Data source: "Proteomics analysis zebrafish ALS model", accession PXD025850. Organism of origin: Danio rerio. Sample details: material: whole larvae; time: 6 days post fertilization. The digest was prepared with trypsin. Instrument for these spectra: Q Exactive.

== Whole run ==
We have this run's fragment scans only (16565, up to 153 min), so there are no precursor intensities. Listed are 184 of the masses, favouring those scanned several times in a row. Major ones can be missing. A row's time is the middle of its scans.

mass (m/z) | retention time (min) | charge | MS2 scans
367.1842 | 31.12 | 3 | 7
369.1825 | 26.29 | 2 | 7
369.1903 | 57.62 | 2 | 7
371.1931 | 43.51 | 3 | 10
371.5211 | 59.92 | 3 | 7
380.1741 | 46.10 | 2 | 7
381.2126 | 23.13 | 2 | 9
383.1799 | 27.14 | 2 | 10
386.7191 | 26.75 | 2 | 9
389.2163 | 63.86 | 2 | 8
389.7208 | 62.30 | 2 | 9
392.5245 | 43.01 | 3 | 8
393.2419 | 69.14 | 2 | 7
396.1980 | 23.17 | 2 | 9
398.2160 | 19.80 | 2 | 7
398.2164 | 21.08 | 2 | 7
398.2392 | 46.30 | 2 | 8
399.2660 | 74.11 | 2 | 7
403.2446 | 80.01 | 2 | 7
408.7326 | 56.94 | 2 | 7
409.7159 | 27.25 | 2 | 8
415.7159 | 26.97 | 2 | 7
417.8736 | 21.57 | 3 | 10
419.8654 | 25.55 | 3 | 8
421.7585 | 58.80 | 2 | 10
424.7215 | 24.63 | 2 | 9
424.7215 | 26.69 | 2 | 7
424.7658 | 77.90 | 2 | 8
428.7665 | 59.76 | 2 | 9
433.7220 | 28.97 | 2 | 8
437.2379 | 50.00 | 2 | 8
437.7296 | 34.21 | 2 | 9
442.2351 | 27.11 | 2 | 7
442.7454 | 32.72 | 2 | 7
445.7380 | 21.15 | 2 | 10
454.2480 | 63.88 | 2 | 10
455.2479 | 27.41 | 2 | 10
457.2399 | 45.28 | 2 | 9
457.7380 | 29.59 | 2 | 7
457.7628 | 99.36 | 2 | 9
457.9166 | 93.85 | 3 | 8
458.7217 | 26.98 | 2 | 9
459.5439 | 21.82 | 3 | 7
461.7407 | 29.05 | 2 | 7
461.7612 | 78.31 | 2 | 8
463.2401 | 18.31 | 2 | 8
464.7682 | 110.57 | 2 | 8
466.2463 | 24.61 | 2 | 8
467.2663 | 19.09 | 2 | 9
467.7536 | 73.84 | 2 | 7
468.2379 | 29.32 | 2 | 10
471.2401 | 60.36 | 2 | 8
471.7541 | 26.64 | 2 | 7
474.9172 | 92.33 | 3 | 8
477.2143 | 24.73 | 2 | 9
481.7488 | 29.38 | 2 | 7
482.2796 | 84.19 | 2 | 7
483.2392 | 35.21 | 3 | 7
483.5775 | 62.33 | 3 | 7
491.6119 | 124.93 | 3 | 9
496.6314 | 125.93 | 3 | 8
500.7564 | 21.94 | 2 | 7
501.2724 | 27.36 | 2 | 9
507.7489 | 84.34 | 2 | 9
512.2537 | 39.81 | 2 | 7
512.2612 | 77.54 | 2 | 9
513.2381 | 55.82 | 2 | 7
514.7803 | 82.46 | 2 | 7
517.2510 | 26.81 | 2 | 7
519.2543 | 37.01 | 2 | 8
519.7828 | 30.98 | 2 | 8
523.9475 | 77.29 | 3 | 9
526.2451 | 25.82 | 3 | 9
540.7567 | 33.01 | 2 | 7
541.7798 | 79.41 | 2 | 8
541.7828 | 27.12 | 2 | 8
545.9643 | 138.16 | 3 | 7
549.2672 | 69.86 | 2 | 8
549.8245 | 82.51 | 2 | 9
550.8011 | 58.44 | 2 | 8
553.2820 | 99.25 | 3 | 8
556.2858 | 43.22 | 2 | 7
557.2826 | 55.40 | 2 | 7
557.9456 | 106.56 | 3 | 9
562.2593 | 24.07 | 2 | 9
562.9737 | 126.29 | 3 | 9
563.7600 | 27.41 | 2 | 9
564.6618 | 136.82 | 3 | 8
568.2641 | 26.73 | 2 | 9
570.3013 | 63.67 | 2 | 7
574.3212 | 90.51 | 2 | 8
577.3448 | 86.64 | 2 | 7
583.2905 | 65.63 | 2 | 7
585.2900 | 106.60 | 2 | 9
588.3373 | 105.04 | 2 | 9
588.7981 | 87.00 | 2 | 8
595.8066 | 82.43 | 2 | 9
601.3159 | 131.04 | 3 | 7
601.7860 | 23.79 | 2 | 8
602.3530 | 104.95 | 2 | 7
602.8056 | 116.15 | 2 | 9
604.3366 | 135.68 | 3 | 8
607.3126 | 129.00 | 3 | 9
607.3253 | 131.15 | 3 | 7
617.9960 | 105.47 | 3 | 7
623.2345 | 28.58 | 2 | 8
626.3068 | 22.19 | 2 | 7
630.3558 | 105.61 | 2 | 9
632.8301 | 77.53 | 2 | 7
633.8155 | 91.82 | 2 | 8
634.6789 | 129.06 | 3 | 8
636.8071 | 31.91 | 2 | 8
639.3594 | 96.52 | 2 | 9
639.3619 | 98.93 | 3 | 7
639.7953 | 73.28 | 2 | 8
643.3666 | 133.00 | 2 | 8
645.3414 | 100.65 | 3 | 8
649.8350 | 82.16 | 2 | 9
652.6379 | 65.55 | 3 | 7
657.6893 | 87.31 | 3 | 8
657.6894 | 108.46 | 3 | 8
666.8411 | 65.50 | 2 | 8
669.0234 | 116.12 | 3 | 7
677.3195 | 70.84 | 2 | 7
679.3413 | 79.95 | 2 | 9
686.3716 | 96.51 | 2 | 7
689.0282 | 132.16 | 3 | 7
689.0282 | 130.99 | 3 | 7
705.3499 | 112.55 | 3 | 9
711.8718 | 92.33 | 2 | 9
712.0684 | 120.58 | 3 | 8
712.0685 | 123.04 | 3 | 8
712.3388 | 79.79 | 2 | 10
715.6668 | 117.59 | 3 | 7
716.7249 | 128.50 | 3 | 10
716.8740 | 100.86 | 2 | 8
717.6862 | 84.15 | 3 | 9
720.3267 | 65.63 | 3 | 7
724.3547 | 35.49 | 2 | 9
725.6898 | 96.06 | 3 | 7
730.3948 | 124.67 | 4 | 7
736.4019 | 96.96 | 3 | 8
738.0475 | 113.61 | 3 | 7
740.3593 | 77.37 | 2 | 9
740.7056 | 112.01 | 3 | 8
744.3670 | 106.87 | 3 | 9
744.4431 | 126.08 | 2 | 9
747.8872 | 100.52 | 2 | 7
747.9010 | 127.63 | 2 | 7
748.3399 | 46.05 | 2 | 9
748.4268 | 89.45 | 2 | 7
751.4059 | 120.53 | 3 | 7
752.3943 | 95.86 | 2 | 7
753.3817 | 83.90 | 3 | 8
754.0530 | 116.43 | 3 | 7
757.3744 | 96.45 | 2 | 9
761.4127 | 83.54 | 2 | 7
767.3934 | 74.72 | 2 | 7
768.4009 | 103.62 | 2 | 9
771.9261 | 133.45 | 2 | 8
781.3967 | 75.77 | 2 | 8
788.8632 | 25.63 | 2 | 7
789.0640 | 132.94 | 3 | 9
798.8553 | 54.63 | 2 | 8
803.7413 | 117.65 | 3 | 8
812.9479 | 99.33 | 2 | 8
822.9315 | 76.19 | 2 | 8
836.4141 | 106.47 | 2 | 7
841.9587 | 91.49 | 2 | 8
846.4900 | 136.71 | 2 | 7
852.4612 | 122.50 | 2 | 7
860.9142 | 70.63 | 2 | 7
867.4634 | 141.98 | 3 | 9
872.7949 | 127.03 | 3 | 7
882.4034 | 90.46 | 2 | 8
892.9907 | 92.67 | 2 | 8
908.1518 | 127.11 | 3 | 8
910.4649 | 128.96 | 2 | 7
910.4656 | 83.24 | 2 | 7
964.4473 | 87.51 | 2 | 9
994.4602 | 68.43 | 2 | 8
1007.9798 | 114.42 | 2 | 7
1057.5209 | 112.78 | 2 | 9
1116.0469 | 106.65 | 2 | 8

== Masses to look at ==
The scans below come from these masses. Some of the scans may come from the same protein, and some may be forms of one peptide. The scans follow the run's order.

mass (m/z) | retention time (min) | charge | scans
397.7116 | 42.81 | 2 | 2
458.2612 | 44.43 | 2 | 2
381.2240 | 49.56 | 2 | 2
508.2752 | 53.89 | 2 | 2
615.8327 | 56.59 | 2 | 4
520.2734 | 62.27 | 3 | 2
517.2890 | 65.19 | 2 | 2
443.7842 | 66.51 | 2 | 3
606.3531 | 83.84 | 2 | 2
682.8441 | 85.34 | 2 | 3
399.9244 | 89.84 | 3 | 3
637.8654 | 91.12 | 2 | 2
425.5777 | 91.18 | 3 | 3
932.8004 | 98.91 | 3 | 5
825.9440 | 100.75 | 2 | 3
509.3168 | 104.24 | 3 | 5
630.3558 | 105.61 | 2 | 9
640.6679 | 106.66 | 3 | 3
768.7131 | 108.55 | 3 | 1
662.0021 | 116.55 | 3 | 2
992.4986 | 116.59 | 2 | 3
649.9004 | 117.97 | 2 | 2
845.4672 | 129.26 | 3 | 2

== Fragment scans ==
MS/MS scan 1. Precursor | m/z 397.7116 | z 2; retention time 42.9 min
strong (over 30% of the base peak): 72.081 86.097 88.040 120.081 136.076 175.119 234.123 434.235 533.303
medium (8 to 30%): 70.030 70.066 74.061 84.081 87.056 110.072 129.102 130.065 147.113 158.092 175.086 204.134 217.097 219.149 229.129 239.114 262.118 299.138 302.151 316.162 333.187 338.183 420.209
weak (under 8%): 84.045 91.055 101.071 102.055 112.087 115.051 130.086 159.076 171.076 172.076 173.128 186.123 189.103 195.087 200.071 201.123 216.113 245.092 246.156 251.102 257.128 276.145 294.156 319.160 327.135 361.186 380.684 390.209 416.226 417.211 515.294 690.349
Likeliest peptide: NFVTSAR - 0.99
Annotated peaks: 234.123 is a2; 72.081 is V immonium; 120.081 is F immonium; 434.235 is y4; 533.303 is y5; 175.119 is y1; 333.187 is y3; 262.118 is b2; 74.061 is T immonium; 87.056 is a1; 158.092 is y1-NH3; 229.129 is y2-NH3; 316.162 is y3-NH3; 245.092 is b2-NH3; 173.128 is int. VT-CO; 246.156 is y2; 361.186 is b3; 417.211 is y4-NH3; 201.123 is int. VT; 416.226 is y4-H2O; 112.087 is R-NH3 immonium; 515.294 is y5-H2O; 159.076 is int. SA

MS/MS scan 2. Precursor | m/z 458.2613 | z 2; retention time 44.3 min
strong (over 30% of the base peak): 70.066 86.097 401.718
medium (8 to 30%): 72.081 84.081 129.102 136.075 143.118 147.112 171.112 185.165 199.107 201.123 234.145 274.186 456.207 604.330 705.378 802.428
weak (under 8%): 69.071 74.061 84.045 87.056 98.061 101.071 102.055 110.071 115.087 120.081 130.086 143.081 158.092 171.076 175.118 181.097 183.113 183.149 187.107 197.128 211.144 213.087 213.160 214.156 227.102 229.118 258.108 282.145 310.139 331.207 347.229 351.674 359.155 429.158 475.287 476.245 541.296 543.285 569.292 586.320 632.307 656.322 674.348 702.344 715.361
Likeliest peptide: IPTEQISK - 0.99
Annotated peaks: 86.097 is L/I immonium; 70.066 is P immonium; 401.718 is y7 2+; 705.378 is y6; 129.102 is y1-H2O; 234.145 is y2; 802.428 is y7; 456.207 is int. PTEQ; 199.107 is int. PT; 84.081 is K-NH3 immonium; 201.123 is int. IS; 147.112 is y1; 171.112 is int. PT-CO; 604.330 is y5; 130.086 is y1-NH3; 569.292 is b5; 84.045 is E-H2O immonium; 359.155 is int. TEQ; 102.055 is E immonium; 183.149 is a2; 475.287 is y4; 101.071 is Q immonium; 183.113 is int. IS-H2O; 347.229 is y3; 74.061 is T immonium; 211.144 is b2; 258.108 is int. EQ; 181.097 is int. PT-H2O; 586.320 is y5-H2O; 656.322 is int. PTEQIS; 541.296 is a5

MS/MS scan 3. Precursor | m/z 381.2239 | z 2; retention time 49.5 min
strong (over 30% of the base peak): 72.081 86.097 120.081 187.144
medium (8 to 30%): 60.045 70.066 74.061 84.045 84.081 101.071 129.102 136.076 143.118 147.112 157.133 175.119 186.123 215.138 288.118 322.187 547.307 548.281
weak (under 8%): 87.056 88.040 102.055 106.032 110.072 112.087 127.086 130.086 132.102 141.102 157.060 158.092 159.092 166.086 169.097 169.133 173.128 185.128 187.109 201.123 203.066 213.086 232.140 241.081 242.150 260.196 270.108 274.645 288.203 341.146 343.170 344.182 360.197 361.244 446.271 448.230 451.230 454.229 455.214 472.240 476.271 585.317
Likeliest peptide: TLADTLK - 0.98
Annotated peaks: 86.097 is L/I immonium; 187.144 is a2; 74.061 is a1; 129.102 is y1-H2O; 547.307 is y5; 147.112 is y1; 84.081 is K-NH3 immonium; 215.138 is b2; 288.118 is int. ADT; 322.187 is y6-NH3 2+; 130.086 is y1-NH3; 260.196 is y2; 361.244 is y3; 88.040 is D immonium; 270.108 is int. ADT-H2O; 476.271 is y4

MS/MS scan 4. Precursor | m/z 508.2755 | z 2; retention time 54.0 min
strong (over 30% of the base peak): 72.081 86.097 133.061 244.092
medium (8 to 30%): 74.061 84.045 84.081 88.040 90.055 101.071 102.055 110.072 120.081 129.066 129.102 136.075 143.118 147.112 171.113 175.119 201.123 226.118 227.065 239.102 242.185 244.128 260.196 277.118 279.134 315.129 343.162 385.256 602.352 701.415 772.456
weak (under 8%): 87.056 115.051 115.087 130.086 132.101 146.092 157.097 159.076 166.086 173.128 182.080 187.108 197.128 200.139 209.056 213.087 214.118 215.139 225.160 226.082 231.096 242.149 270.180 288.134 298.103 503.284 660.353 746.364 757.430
Likeliest peptide: DQAVVNELK - 0.99
Annotated peaks: 86.097 is L/I immonium; 72.081 is V immonium; 244.092 is b2; 101.071 is Q immonium; 143.118 is int. AV-CO; 88.040 is a1; 84.045 is E-H2O immonium; 129.102 is y1-H2O; 772.456 is y7; 315.129 is b3; 171.113 is int. AV; 147.112 is y1; 602.352 is y5; 102.055 is E immonium; 84.081 is K-NH3 immonium; 227.065 is b2-NH3; 242.185 is y2-H2O; 701.415 is y6; 260.196 is y2; 343.162 is int. VNE; 130.086 is y1-NH3; 270.180 is int. AVV; 226.082 is b2-H2O; 503.284 is y4; 298.103 is b3-NH3; 214.118 is int. VN; 87.056 is N immonium

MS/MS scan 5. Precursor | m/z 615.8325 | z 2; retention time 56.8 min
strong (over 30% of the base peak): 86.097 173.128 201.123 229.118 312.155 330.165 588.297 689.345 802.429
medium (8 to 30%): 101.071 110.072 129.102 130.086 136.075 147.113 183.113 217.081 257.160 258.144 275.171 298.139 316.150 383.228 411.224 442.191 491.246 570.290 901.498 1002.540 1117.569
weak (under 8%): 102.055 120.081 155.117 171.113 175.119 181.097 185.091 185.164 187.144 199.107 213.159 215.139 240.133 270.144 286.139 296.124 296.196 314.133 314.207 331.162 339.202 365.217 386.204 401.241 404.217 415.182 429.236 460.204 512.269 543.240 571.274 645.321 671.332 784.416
Likeliest peptide: IDTVLTPSEQK - 0.99
Annotated peaks: 86.097 is L/I immonium; 588.297 is y5; 229.118 is b2; 689.345 is y6; 312.155 is b3-H2O; 802.429 is y7; 201.123 is a2; 330.165 is b3; 129.102 is y1-H2O; 298.139 is int. DTV-H2O; 275.171 is y2; 442.191 is int. PSEQ; 258.144 is y2-NH3; 217.081 is int. DT; 411.224 is b4-H2O; 1002.540 is y9; 901.498 is y8; 147.113 is y1; 257.160 is y2-H2O; 1117.569 is y10; 316.150 is int. DTV; 570.290 is y5-H2O; 130.086 is y1-NH3; 491.246 is y4; 101.071 is Q immonium; 314.133 is int. PSE; 386.204 is y3-H2O; 215.139 is int. LT; 784.416 is y7-H2O; 404.217 is y3; 429.236 is b4; 571.274 is y5-NH3; 286.139 is y5-NH3 2+; 185.091 is int. PS; 401.241 is a4; 102.055 is E immonium; 296.124 is int. PSE-H2O; 671.332 is y6-H2O; 187.144 is int. LT-CO; 185.164 is int. VL-CO; 213.159 is int. VL; 171.113 is int. TP-CO; 296.196 is int. TVL-H2O; 314.207 is int. TVL; 415.182 is int. TPSE; 199.107 is int. TP; 181.097 is int. TP-H2O

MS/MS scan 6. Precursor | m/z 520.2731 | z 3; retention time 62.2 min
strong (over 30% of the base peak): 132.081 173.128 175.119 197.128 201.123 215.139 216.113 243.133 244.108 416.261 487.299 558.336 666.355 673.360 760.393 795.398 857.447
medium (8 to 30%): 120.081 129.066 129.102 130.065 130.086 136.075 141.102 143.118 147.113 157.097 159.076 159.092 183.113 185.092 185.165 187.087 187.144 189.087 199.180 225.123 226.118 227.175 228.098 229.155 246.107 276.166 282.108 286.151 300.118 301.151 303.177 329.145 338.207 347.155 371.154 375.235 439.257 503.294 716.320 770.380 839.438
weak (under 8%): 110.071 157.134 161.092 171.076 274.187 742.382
Likeliest peptide: EIITSGTPSDAAIQR - 0.99
Annotated peaks: 215.139 is a2; 760.393 is y7; 558.336 is y5; 673.360 is y6; 487.299 is y4; 857.447 is y8; 175.119 is y1; 416.261 is y3; 243.133 is b2; 303.177 is y2; 300.118 is int. PSD; 157.097 is int. PS-CO; 286.151 is y2-NH3; 228.098 is int. TSG-H2O; 282.108 is int. PSD-H2O; 189.087 is int. TS; 185.092 is int. PS; 159.076 is int. GT; 839.438 is y8-H2O; 439.257 is b4-H2O; 338.207 is b3-H2O; 225.123 is b2-H2O; 246.107 is int. TSG; 199.180 is int. II-CO; 347.155 is int. TSGT; 371.154 is int. PSDA; 227.175 is int. II; 171.076 is int. TS-H2O; 161.092 is int. TS-CO; 742.382 is y7-H2O

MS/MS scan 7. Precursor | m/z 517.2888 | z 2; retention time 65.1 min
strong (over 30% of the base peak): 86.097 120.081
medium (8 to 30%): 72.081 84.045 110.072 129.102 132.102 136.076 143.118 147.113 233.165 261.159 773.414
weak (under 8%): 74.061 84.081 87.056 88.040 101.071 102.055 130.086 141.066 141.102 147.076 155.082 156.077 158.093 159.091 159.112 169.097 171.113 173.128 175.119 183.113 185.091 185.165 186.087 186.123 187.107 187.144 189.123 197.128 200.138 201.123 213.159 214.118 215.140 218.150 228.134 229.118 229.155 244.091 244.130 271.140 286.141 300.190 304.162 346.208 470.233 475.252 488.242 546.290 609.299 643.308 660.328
Likeliest peptide: LFLNAEGAAK - 0.99
Annotated peaks: 86.097 is L/I immonium; 120.081 is F immonium; 233.165 is a2; 129.102 is y1-H2O; 147.113 is y1; 84.045 is E-H2O immonium; 773.414 is y8; 261.159 is b2; 201.123 is y2-NH3; 84.081 is K-NH3 immonium; 346.208 is y4; 660.328 is y7; 102.055 is E immonium; 130.086 is y1-NH3; 228.134 is int. LN; 87.056 is N immonium; 546.290 is y6; 475.252 is y5; 186.087 is int. NA; 200.138 is y2-H2O; 218.150 is y2; 643.308 is y7-NH3; 158.093 is int. NA-CO

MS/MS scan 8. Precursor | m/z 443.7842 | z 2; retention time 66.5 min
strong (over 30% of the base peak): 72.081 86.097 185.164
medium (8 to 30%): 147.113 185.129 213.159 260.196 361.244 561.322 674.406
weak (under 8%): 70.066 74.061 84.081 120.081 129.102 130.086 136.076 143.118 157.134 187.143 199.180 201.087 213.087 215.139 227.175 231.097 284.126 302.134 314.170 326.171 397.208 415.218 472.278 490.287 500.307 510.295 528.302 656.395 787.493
Likeliest peptide: VILAETLK - 0.99
Annotated peaks: 86.097 is L/I immonium; 185.164 is a2; 72.081 is V immonium; 674.406 is y6; 213.159 is b2; 561.322 is y5; 147.113 is y1; 361.244 is y3; 185.129 is int. LA; 260.196 is y2; 415.218 is int. LAET; 129.102 is y1-H2O; 302.134 is int. AET; 314.170 is int. LAE; 490.287 is y4; 84.081 is K-NH3 immonium; 284.126 is int. AET-H2O; 199.180 is int. IL-CO; 157.134 is int. LA-CO; 130.086 is y1-NH3; 787.493 is y7; 213.087 is int. ET-H2O; 215.139 is int. TL; 187.143 is int. TL-CO; 201.087 is int. AE; 231.097 is int. ET; 227.175 is int. IL; 472.278 is y4-H2O; 74.061 is T immonium; 656.395 is y6-H2O

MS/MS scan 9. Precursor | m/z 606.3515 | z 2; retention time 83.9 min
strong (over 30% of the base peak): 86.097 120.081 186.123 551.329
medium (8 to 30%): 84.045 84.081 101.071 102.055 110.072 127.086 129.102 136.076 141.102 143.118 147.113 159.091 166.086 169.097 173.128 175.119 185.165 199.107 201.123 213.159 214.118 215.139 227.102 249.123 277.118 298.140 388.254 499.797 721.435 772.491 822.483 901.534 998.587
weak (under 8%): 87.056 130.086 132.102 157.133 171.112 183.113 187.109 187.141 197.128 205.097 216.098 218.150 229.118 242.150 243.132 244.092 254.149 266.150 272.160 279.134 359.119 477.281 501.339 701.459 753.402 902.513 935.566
Likeliest peptide: NVPEASLIGLAK - 0.99
Annotated peaks: 86.097 is L/I immonium; 186.123 is a2; 998.587 is y10; 129.102 is y1-H2O; 201.123 is y2-NH3; 84.045 is E-H2O immonium; 772.491 is y8; 499.797 is y10 2+; 102.055 is E immonium; 901.534 is y9; 298.140 is int. PEA; 214.118 is b2; 388.254 is y4; 84.081 is K-NH3 immonium; 147.113 is y1; 87.056 is a1; 254.149 is int. ASL-H2O; 242.150 is int. GLA; 130.086 is y1-NH3; 218.150 is y2; 501.339 is y5; 701.459 is y7; 272.160 is int. ASL

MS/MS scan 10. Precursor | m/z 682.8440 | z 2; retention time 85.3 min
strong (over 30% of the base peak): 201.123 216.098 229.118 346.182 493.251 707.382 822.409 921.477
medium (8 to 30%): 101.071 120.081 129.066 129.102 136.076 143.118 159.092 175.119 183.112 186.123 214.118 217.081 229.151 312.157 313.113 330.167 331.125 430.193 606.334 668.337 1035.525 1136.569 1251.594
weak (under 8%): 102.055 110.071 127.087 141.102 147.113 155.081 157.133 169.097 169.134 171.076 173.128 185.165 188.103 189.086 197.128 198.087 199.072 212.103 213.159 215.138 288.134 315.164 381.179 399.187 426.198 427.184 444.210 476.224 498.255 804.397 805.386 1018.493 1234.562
Likeliest peptide: IDTNVDTLFGNR - 0.99
Annotated peaks: 822.409 is y7; 229.118 is b2; 707.382 is y6; 216.098 is int. TN; 493.251 is y4; 201.123 is a2; 921.477 is y8; 346.182 is y3; 186.123 is int. NV-CO; 175.119 is y1; 1136.569 is y10; 606.334 is y5; 120.081 is F immonium; 1251.594 is y11; 1035.525 is y9; 214.118 is int. NV; 217.081 is int. DT; 313.113 is int. DTN-H2O; 331.125 is int. DTN; 430.193 is int. DTNV; 312.157 is b3-H2O; 330.167 is b3; 804.397 is y7-H2O; 198.087 is int. TN-H2O; 444.210 is b4; 427.184 is b4-NH3; 215.138 is int. TL; 199.072 is int. DT-H2O; 315.164 is int. TNV; 1234.562 is y11-NH3; 476.224 is y4-NH3; 426.198 is b4-H2O; 189.086 is int. DT-CO; 805.386 is y7-NH3; 197.128 is int. TL-H2O; 188.103 is int. TN-CO; 1018.493 is y9-NH3

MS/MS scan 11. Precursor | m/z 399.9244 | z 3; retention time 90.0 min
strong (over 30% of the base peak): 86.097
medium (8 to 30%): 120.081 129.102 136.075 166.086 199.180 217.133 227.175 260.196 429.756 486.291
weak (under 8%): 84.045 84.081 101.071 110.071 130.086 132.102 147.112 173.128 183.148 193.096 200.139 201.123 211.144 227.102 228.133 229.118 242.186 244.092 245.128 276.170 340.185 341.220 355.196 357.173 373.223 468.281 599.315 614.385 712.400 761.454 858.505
Likeliest peptide: ILLPFKPELK - 0.99
Annotated peaks: 86.097 is L/I immonium; 199.180 is a2; 120.081 is F immonium; 129.102 is y1-H2O; 486.291 is y4; 227.175 is b2; 429.756 is y7 2+; 260.196 is y2; 217.133 is int. PF-CO; 84.081 is K-NH3 immonium; 147.112 is y1; 858.505 is y7; 761.454 is y6; 614.385 is y5; 245.128 is int. PF; 227.102 is int. PE; 130.086 is y1-NH3; 340.185 is int. PEL; 373.223 is int. PFK; 183.148 is int. LP-CO; 276.170 is int. FK; 712.400 is int. PFKPEL; 468.281 is y4-H2O; 599.315 is int. PFKPE; 84.045 is E-H2O immonium; 211.144 is int. LP; 242.186 is y2-H2O; 355.196 is int. KPE

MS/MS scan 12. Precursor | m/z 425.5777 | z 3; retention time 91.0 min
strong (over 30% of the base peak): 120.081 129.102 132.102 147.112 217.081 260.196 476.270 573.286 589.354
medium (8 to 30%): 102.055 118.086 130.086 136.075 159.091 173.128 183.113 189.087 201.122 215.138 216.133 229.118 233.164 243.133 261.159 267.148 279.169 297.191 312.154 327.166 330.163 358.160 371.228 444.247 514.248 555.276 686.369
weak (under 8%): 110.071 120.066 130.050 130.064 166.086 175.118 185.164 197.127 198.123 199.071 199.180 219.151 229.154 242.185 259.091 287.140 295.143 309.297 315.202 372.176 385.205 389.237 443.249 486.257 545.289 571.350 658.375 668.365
Likeliest peptide: SKVEEILSELK - 0.99
Annotated peaks: 476.270 is y4; 260.196 is y2; 129.102 is y1-H2O; 589.354 is y5; 147.112 is y1; 573.286 is b5; 102.055 is E immonium; 312.154 is int. LSE-H2O; 130.086 is y1-NH3; 330.163 is int. LSE; 216.133 is b2; 686.369 is b6; 358.160 is int. VEE; 555.276 is b5-H2O; 371.228 is y3-H2O; 444.247 is b4; 297.191 is b3-H2O; 389.237 is y3; 315.202 is b3; 443.249 is int. EILS; 242.185 is y2-H2O; 658.375 is a6; 486.257 is int. KVEE; 545.289 is a5; 372.176 is int. EEI; 668.365 is b6-H2O; 198.123 is b2-H2O

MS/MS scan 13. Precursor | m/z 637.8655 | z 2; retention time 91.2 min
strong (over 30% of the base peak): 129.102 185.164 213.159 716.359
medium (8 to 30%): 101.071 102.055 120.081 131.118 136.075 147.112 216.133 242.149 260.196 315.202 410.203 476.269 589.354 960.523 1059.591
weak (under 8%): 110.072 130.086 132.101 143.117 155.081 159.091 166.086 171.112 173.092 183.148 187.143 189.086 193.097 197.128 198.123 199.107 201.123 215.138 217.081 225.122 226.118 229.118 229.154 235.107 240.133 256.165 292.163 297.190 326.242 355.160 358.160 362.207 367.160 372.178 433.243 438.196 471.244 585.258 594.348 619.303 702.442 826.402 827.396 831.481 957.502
Same neutral mass as scan 12, in a different charge state and at about the same time. Recurring here: scan 12's b2, b3, y1, y2, y4 and y5.
Likeliest peptide: SKVEEILSELK - 0.99
Annotated peaks: 129.102 is y1-H2O; 216.133 is b2; 1059.591 is y9; 960.523 is y8; 147.112 is y1; 315.202 is b3; 260.196 is y2; 476.269 is y4; 102.055 is E immonium; 589.354 is y5; 297.190 is b3-H2O; 831.481 is y7; 130.086 is y1-NH3; 198.123 is b2-H2O; 358.160 is int. VEE; 199.107 is b2-NH3; 702.442 is y6; 372.178 is int. EEI; 471.244 is int. VEEI; 594.348 is y10 2+

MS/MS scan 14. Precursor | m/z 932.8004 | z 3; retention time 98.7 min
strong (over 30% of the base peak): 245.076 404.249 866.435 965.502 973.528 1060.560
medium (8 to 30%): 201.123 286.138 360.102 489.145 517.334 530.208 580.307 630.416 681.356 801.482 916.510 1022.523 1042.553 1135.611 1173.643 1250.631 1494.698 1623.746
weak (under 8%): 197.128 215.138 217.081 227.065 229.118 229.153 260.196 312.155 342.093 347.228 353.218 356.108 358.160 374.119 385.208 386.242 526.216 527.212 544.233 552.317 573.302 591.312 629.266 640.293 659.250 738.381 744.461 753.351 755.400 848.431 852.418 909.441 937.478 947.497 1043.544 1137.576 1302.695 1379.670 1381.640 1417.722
Likeliest peptide: ISLEHTGQVGLDEDEISGDGNLLGSIK - 0.99
Annotated peaks: 1060.560 is y11; 973.528 is y10; 404.249 is y4; 245.076 is int. DE; 866.435 is b8; 965.502 is b9; 801.482 is y8; 1022.523 is b10; 517.334 is y5; 1173.643 is y12; 360.102 is int. DED; 1623.746 is b15; 1135.611 is b11; 201.123 is b2; 916.510 is y9; 1250.631 is b12; 489.145 is int. DEDE; 1042.553 is y11-H2O; 681.356 is b6; 1494.698 is b14; 286.138 is int. GLD; 580.307 is b5; 630.416 is y6; 217.081 is int. DE-CO; 347.228 is y3; 227.065 is int. DE-H2O; 1417.722 is y14; 1302.695 is y13; 1379.670 is b13; 260.196 is y2; 385.208 is int. VGLD; 947.497 is b9-H2O; 552.317 is a5; 1043.544 is y11-NH3; 848.431 is b8-H2O; 738.381 is b7; 374.119 is int. EDE; 358.160 is int. LDE; 356.108 is int. EDE-H2O; 229.118 is int. LD; 386.242 is y4-H2O; 342.093 is int. DED-H2O; 744.461 is y7

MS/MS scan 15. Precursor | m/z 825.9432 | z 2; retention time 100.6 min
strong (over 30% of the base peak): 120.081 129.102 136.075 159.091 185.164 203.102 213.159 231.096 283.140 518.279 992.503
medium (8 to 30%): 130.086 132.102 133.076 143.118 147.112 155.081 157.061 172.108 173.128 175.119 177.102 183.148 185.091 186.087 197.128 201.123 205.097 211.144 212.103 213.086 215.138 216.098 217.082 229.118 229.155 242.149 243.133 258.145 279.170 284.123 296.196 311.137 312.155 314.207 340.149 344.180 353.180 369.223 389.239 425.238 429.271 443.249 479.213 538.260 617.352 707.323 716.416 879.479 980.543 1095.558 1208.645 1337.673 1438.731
Likeliest peptide: LVTELDTYVVEIEK - 0.99
Annotated peaks: 185.164 is a2; 136.075 is Y immonium; 213.159 is b2; 129.102 is y1-H2O; 518.279 is y4; 1095.558 is y9; 617.352 is y5; 1208.645 is y10; 980.543 is y8; 314.207 is b3; 1438.731 is y12; 879.479 is y7; 443.249 is b4; 716.416 is y6; 389.239 is y3; 296.196 is b3-H2O; 147.112 is y1; 479.213 is int. DTYV; 258.145 is y2-H2O; 425.238 is b4-H2O; 344.180 is int. TEL; 130.086 is y1-NH3; 1337.673 is y11

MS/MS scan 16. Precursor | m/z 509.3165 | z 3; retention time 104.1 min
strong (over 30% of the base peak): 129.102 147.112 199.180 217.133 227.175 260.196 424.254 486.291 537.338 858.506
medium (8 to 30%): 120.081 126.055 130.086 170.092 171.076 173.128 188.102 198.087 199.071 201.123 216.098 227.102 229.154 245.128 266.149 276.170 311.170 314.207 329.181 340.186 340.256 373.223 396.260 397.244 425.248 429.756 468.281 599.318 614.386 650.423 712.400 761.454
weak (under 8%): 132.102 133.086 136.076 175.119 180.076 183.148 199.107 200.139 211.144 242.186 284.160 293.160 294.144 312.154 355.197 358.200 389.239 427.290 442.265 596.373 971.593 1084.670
Compared with scan 11, the neutral mass is about 328.18 Da heavier. Shared peaks include scan 11's y1, y2, y4, y5, y6, y7 and y7 2+.
Likeliest peptide: QSLILLPFKPELK - 0.99
Annotated peaks: 486.291 is y4; 199.180 is int. LI-CO; 858.506 is y7; 129.102 is y1-H2O; 227.175 is int. LI; 424.254 is b4-H2O; 260.196 is y2; 537.338 is b5-H2O; 147.112 is y1; 217.133 is int. PF-CO; 120.081 is F immonium; 311.170 is b3-H2O; 614.386 is y5; 130.086 is y1-NH3; 227.102 is int. PE; 198.087 is b2-H2O; 245.128 is int. PF; 373.223 is int. PFK; 761.454 is y6; 340.186 is int. PEL; 712.400 is int. PFKPEL; 429.756 is y7 2+; 201.123 is int. SL; 173.128 is int. SL-CO; 599.318 is int. PFKPE; 468.281 is y4-H2O; 314.207 is int. SLI; 650.423 is b6-H2O; 340.256 is int. LIL; 188.102 is a2; 276.170 is int. FK; 329.181 is b3; 199.071 is b2-NH3; 216.098 is b2; 242.186 is y2-H2O; 199.107 is int. PE-CO; 971.593 is y8; 442.265 is b4; 183.148 is int. LP-CO; 355.197 is int. KPE; 211.144 is int. LP; 312.154 is b3-NH3; 1084.670 is y9; 596.373 is y5-H2O; 427.290 is int. SLIL; 389.239 is y3

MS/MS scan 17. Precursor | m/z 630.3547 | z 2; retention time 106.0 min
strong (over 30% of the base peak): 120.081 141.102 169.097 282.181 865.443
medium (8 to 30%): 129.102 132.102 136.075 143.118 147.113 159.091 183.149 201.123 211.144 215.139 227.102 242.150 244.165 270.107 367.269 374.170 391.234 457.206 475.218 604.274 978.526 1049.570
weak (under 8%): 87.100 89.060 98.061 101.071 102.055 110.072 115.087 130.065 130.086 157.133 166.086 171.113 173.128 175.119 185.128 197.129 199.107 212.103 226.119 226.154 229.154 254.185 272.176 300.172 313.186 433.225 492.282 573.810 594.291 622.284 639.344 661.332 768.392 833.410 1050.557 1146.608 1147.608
Likeliest peptide: IPALPEFTFPK - 0.99
Annotated peaks: 282.181 is b3; 120.081 is F immonium; 865.443 is y7; 244.165 is y2; 211.144 is b2; 374.170 is int. PEF; 183.149 is a2; 129.102 is y1-H2O; 391.234 is y3; 1049.570 is y9; 147.113 is y1; 475.218 is int. PEFT; 978.526 is y8; 622.284 is int. PEFTF; 573.810 is y10 2+; 639.344 is y5; 226.154 is y2-H2O; 433.225 is y7 2+; 492.282 is y4; 102.055 is E immonium; 130.086 is y1-NH3; 254.185 is a3; 768.392 is y6; 1147.608 is y10 iso1; 1146.608 is y10

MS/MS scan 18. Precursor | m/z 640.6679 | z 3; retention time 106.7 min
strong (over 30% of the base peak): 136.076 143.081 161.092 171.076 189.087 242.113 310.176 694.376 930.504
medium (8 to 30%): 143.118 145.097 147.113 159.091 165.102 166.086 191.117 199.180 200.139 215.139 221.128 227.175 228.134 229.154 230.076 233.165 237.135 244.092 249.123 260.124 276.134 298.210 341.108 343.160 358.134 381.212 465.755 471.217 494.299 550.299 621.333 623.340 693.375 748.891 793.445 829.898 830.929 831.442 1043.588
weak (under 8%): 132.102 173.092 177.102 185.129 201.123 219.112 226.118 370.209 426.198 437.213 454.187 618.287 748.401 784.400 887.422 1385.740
Likeliest peptide: STAFQDNLIHVAELAYK - 0.99
Annotated peaks: 171.076 is b2-H2O; 242.113 is b3-H2O; 136.076 is Y immonium; 310.176 is y2; 930.504 is y8; 161.092 is a2; 189.087 is b2; 694.376 is y6; 147.113 is y1; 191.117 is int. AF-CO; 793.445 is y7; 1043.588 is y9; 748.891 is y13-NH3 2+; 381.212 is y3; 276.134 is int. FQ; 343.160 is int. DNL; 199.180 is int. LI-CO; 494.299 is y4; 230.076 is int. DN; 227.175 is int. LI; 260.124 is b3; 471.217 is int. QDNL; 244.092 is int. QD; 358.134 is int. QDN; 623.340 is y5; 693.375 is y12 2+; 465.755 is y8 2+; 200.139 is int. NL-CO; 228.134 is int. NL; 237.135 is int. HV; 145.097 is int. TA-CO; 219.112 is int. AF; 173.092 is int. TA; 437.213 is int. HVAE; 748.401 is y13-H2O 2+; 185.129 is int. LA; 1385.740 is y12

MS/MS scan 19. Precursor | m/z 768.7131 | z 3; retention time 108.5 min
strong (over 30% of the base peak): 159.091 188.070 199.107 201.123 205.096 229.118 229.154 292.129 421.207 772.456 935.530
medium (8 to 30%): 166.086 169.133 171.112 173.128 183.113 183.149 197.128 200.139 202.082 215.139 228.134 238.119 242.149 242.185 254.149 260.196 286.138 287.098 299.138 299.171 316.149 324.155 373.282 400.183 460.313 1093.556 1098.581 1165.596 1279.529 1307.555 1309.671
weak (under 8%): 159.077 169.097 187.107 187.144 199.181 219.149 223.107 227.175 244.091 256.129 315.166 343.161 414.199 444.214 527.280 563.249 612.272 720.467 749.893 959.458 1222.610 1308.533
Likeliest peptide: LNADLWNSEYYYGNDIILK - 0.99
Annotated peaks: 159.091 is W immonium; 772.456 is y7; 373.282 is y3; 228.134 is b2; 1098.581 is y9; 260.196 is y2; 287.098 is int. GND; 200.139 is a2; 400.183 is int. GNDI; 299.171 is b3; 242.185 is y2-H2O; 414.199 is b4; 343.161 is int. NDI; 527.280 is b5; 187.144 is y3 2+

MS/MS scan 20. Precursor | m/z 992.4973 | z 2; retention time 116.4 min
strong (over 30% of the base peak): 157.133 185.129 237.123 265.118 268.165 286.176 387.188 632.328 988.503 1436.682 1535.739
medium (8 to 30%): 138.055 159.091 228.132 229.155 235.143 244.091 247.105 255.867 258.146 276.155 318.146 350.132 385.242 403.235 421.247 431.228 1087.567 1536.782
Likeliest peptide: LATYVSDFVNELNLEEK - 0.99
Annotated peaks: 268.165 is b3-H2O; 185.129 is b2; 237.123 is int. TY-CO; 1436.682 is y12; 286.176 is b3; 265.118 is int. TY; 632.328 is y5; 988.503 is y8; 387.188 is y3-H2O; 1535.739 is y13; 157.133 is a2; 1087.567 is y9; 431.228 is b4-H2O; 244.091 is int. NE; 228.132 is int. LN; 276.155 is y2; 350.132 is int. SDF; 258.146 is y2-H2O; 247.105 is int. TY-H2O

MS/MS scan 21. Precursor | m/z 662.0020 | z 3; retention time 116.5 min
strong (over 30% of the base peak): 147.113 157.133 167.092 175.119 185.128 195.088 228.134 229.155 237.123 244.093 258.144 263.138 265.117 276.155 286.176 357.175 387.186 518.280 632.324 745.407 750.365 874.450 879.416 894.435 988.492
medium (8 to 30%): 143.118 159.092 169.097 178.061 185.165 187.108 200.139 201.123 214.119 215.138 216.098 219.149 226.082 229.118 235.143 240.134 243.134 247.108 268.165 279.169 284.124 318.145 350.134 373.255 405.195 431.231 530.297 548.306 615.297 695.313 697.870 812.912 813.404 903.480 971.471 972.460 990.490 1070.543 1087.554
Same neutral mass as scan 20, in a different charge state and at about the same time. Recurring here: scan 20's b2, b3, y2, y5, y8 and y9.
Likeliest peptide: LATYVSDFVNELNLEEK - 0.99
Annotated peaks: 632.324 is y5; 745.407 is y6; 988.492 is y8; 237.123 is int. TY-CO; 357.175 is int. NEL; 387.186 is y3-H2O; 265.117 is int. TY; 228.134 is int. LN; 185.128 is b2; 157.133 is a2; 518.280 is y4; 258.144 is y2-H2O; 244.093 is int. NE; 276.155 is y2; 263.138 is int. YV; 879.416 is b8-H2O; 286.176 is b3; 147.113 is y1; 750.365 is b7; 874.450 is y7; 235.143 is int. YV-CO; 971.471 is y8-NH3; 405.195 is y3; 268.165 is b3-H2O; 215.138 is int. EL-CO; 350.134 is int. SDF; 216.098 is int. NE-CO; 615.297 is y5-NH3; 226.082 is int. NE-H2O; 243.134 is int. EL; 1087.554 is y9; 548.306 is b5; 431.231 is b4-H2O; 200.139 is int. LN-CO; 214.119 is int. VN; 1070.543 is y9-NH3; 530.297 is b5-H2O; 247.108 is int. TY-H2O; 187.108 is int. VS; 169.097 is int. VS-H2O

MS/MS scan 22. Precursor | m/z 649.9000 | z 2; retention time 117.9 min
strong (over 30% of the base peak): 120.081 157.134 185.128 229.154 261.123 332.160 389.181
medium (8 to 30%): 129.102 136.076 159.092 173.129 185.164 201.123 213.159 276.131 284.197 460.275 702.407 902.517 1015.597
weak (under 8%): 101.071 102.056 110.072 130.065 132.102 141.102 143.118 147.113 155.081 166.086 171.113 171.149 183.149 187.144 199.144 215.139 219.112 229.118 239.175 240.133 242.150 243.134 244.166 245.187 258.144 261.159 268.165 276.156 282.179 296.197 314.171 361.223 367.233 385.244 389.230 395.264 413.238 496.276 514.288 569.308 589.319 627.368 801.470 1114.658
Likeliest peptide: AIVLTVIEAIEK - 0.99
Annotated peaks: 185.128 is b2; 157.134 is a2; 284.197 is b3; 902.517 is y8; 460.275 is y4; 702.407 is y6; 1015.597 is y9; 129.102 is y1-H2O; 314.171 is int. IEA; 276.156 is y2; 801.470 is y7; 147.113 is y1; 258.144 is y2-H2O; 589.319 is y5; 102.056 is E immonium; 413.238 is int. VIEA

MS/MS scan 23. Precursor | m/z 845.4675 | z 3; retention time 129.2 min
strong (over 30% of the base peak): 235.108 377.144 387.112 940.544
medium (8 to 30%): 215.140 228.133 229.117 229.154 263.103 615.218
Likeliest peptide: DFNLPAALETPVLNVPQLDLQVK - 0.60
Annotated peaks: 940.544 is y8; 377.144 is b3; 235.108 is a2; 229.154 is y2-NH3; 228.133 is int. NL; 263.103 is b2; 229.117 is int. LD

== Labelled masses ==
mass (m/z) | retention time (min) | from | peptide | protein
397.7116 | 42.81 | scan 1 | NFVTSAR | apobb.1
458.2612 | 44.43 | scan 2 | IPTEQISK | apobb.1
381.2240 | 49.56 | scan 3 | TLADTLK | apobb.1
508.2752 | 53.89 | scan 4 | DQAVVNELK | apobb.1
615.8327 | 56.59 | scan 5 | IDTVLTPSEQK | apobb.1
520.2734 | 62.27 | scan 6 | EIITSGTPSDAAIQR | apobb.1
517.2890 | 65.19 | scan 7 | LFLNAEGAAK | apobb.1
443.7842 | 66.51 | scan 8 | VILAETLK | apobb.1
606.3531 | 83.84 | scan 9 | NVPEASLIGLAK | apobb.1
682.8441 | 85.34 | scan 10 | IDTNVDTLFGNR | apobb.1
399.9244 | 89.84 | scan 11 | ILLPFKPELK | apobb.1
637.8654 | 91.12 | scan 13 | SKVEEILSELK | apobb.1
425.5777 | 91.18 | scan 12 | SKVEEILSELK | apobb.1
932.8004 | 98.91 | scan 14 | ISLEHTGQVGLDEDEISGDGNLLGSIK | apobb.1
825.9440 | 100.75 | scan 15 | LVTELDTYVVEIEK | apobb.1
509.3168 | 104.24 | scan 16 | QSLILLPFKPELK | apobb.1
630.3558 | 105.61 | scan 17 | IPALPEFTFPK | apobb.1
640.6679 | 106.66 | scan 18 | STAFQDNLIHVAELAYK | apobb.1
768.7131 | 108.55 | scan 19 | LNADLWNSEYYYGNDIILK | apobb.1
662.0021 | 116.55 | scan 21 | LATYVSDFVNELNLEEK | apobb.1
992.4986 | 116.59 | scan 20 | LATYVSDFVNELNLEEK | apobb.1
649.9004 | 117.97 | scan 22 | AIVLTVIEAIEK | apobb.1
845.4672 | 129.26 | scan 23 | DFNLPAALETPVLNVPQLDLQVK (uncertain) | apobb.1, if the peptide is right

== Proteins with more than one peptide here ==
- Scans 1, 2, 3, 4, 5, 6, 7, 8, 9, 10, 11, 12, 13, 14, 15, 16, 17, 18, 19, 20, 21 and 22: 20 peptides of Apolipoprotein Bb, tandem duplicate 1 isoform X1 (apobb.1, A0A8M2B7H0). These scans cover residues 1063-1074, 1207-1217, 1219-1228, 1407-1433, 1445-1457, 1490-1506, 1542-1553, 1854-1864, 1973-1989, 2025-2038, 2042-2056, 2072-2083, 2112-2122, 2139-2145, 2157-2164, 2222-2228, 2404-2412, 2635-2642 and 2706-2724 of its 3739 residues. Scan 23 may belong here too.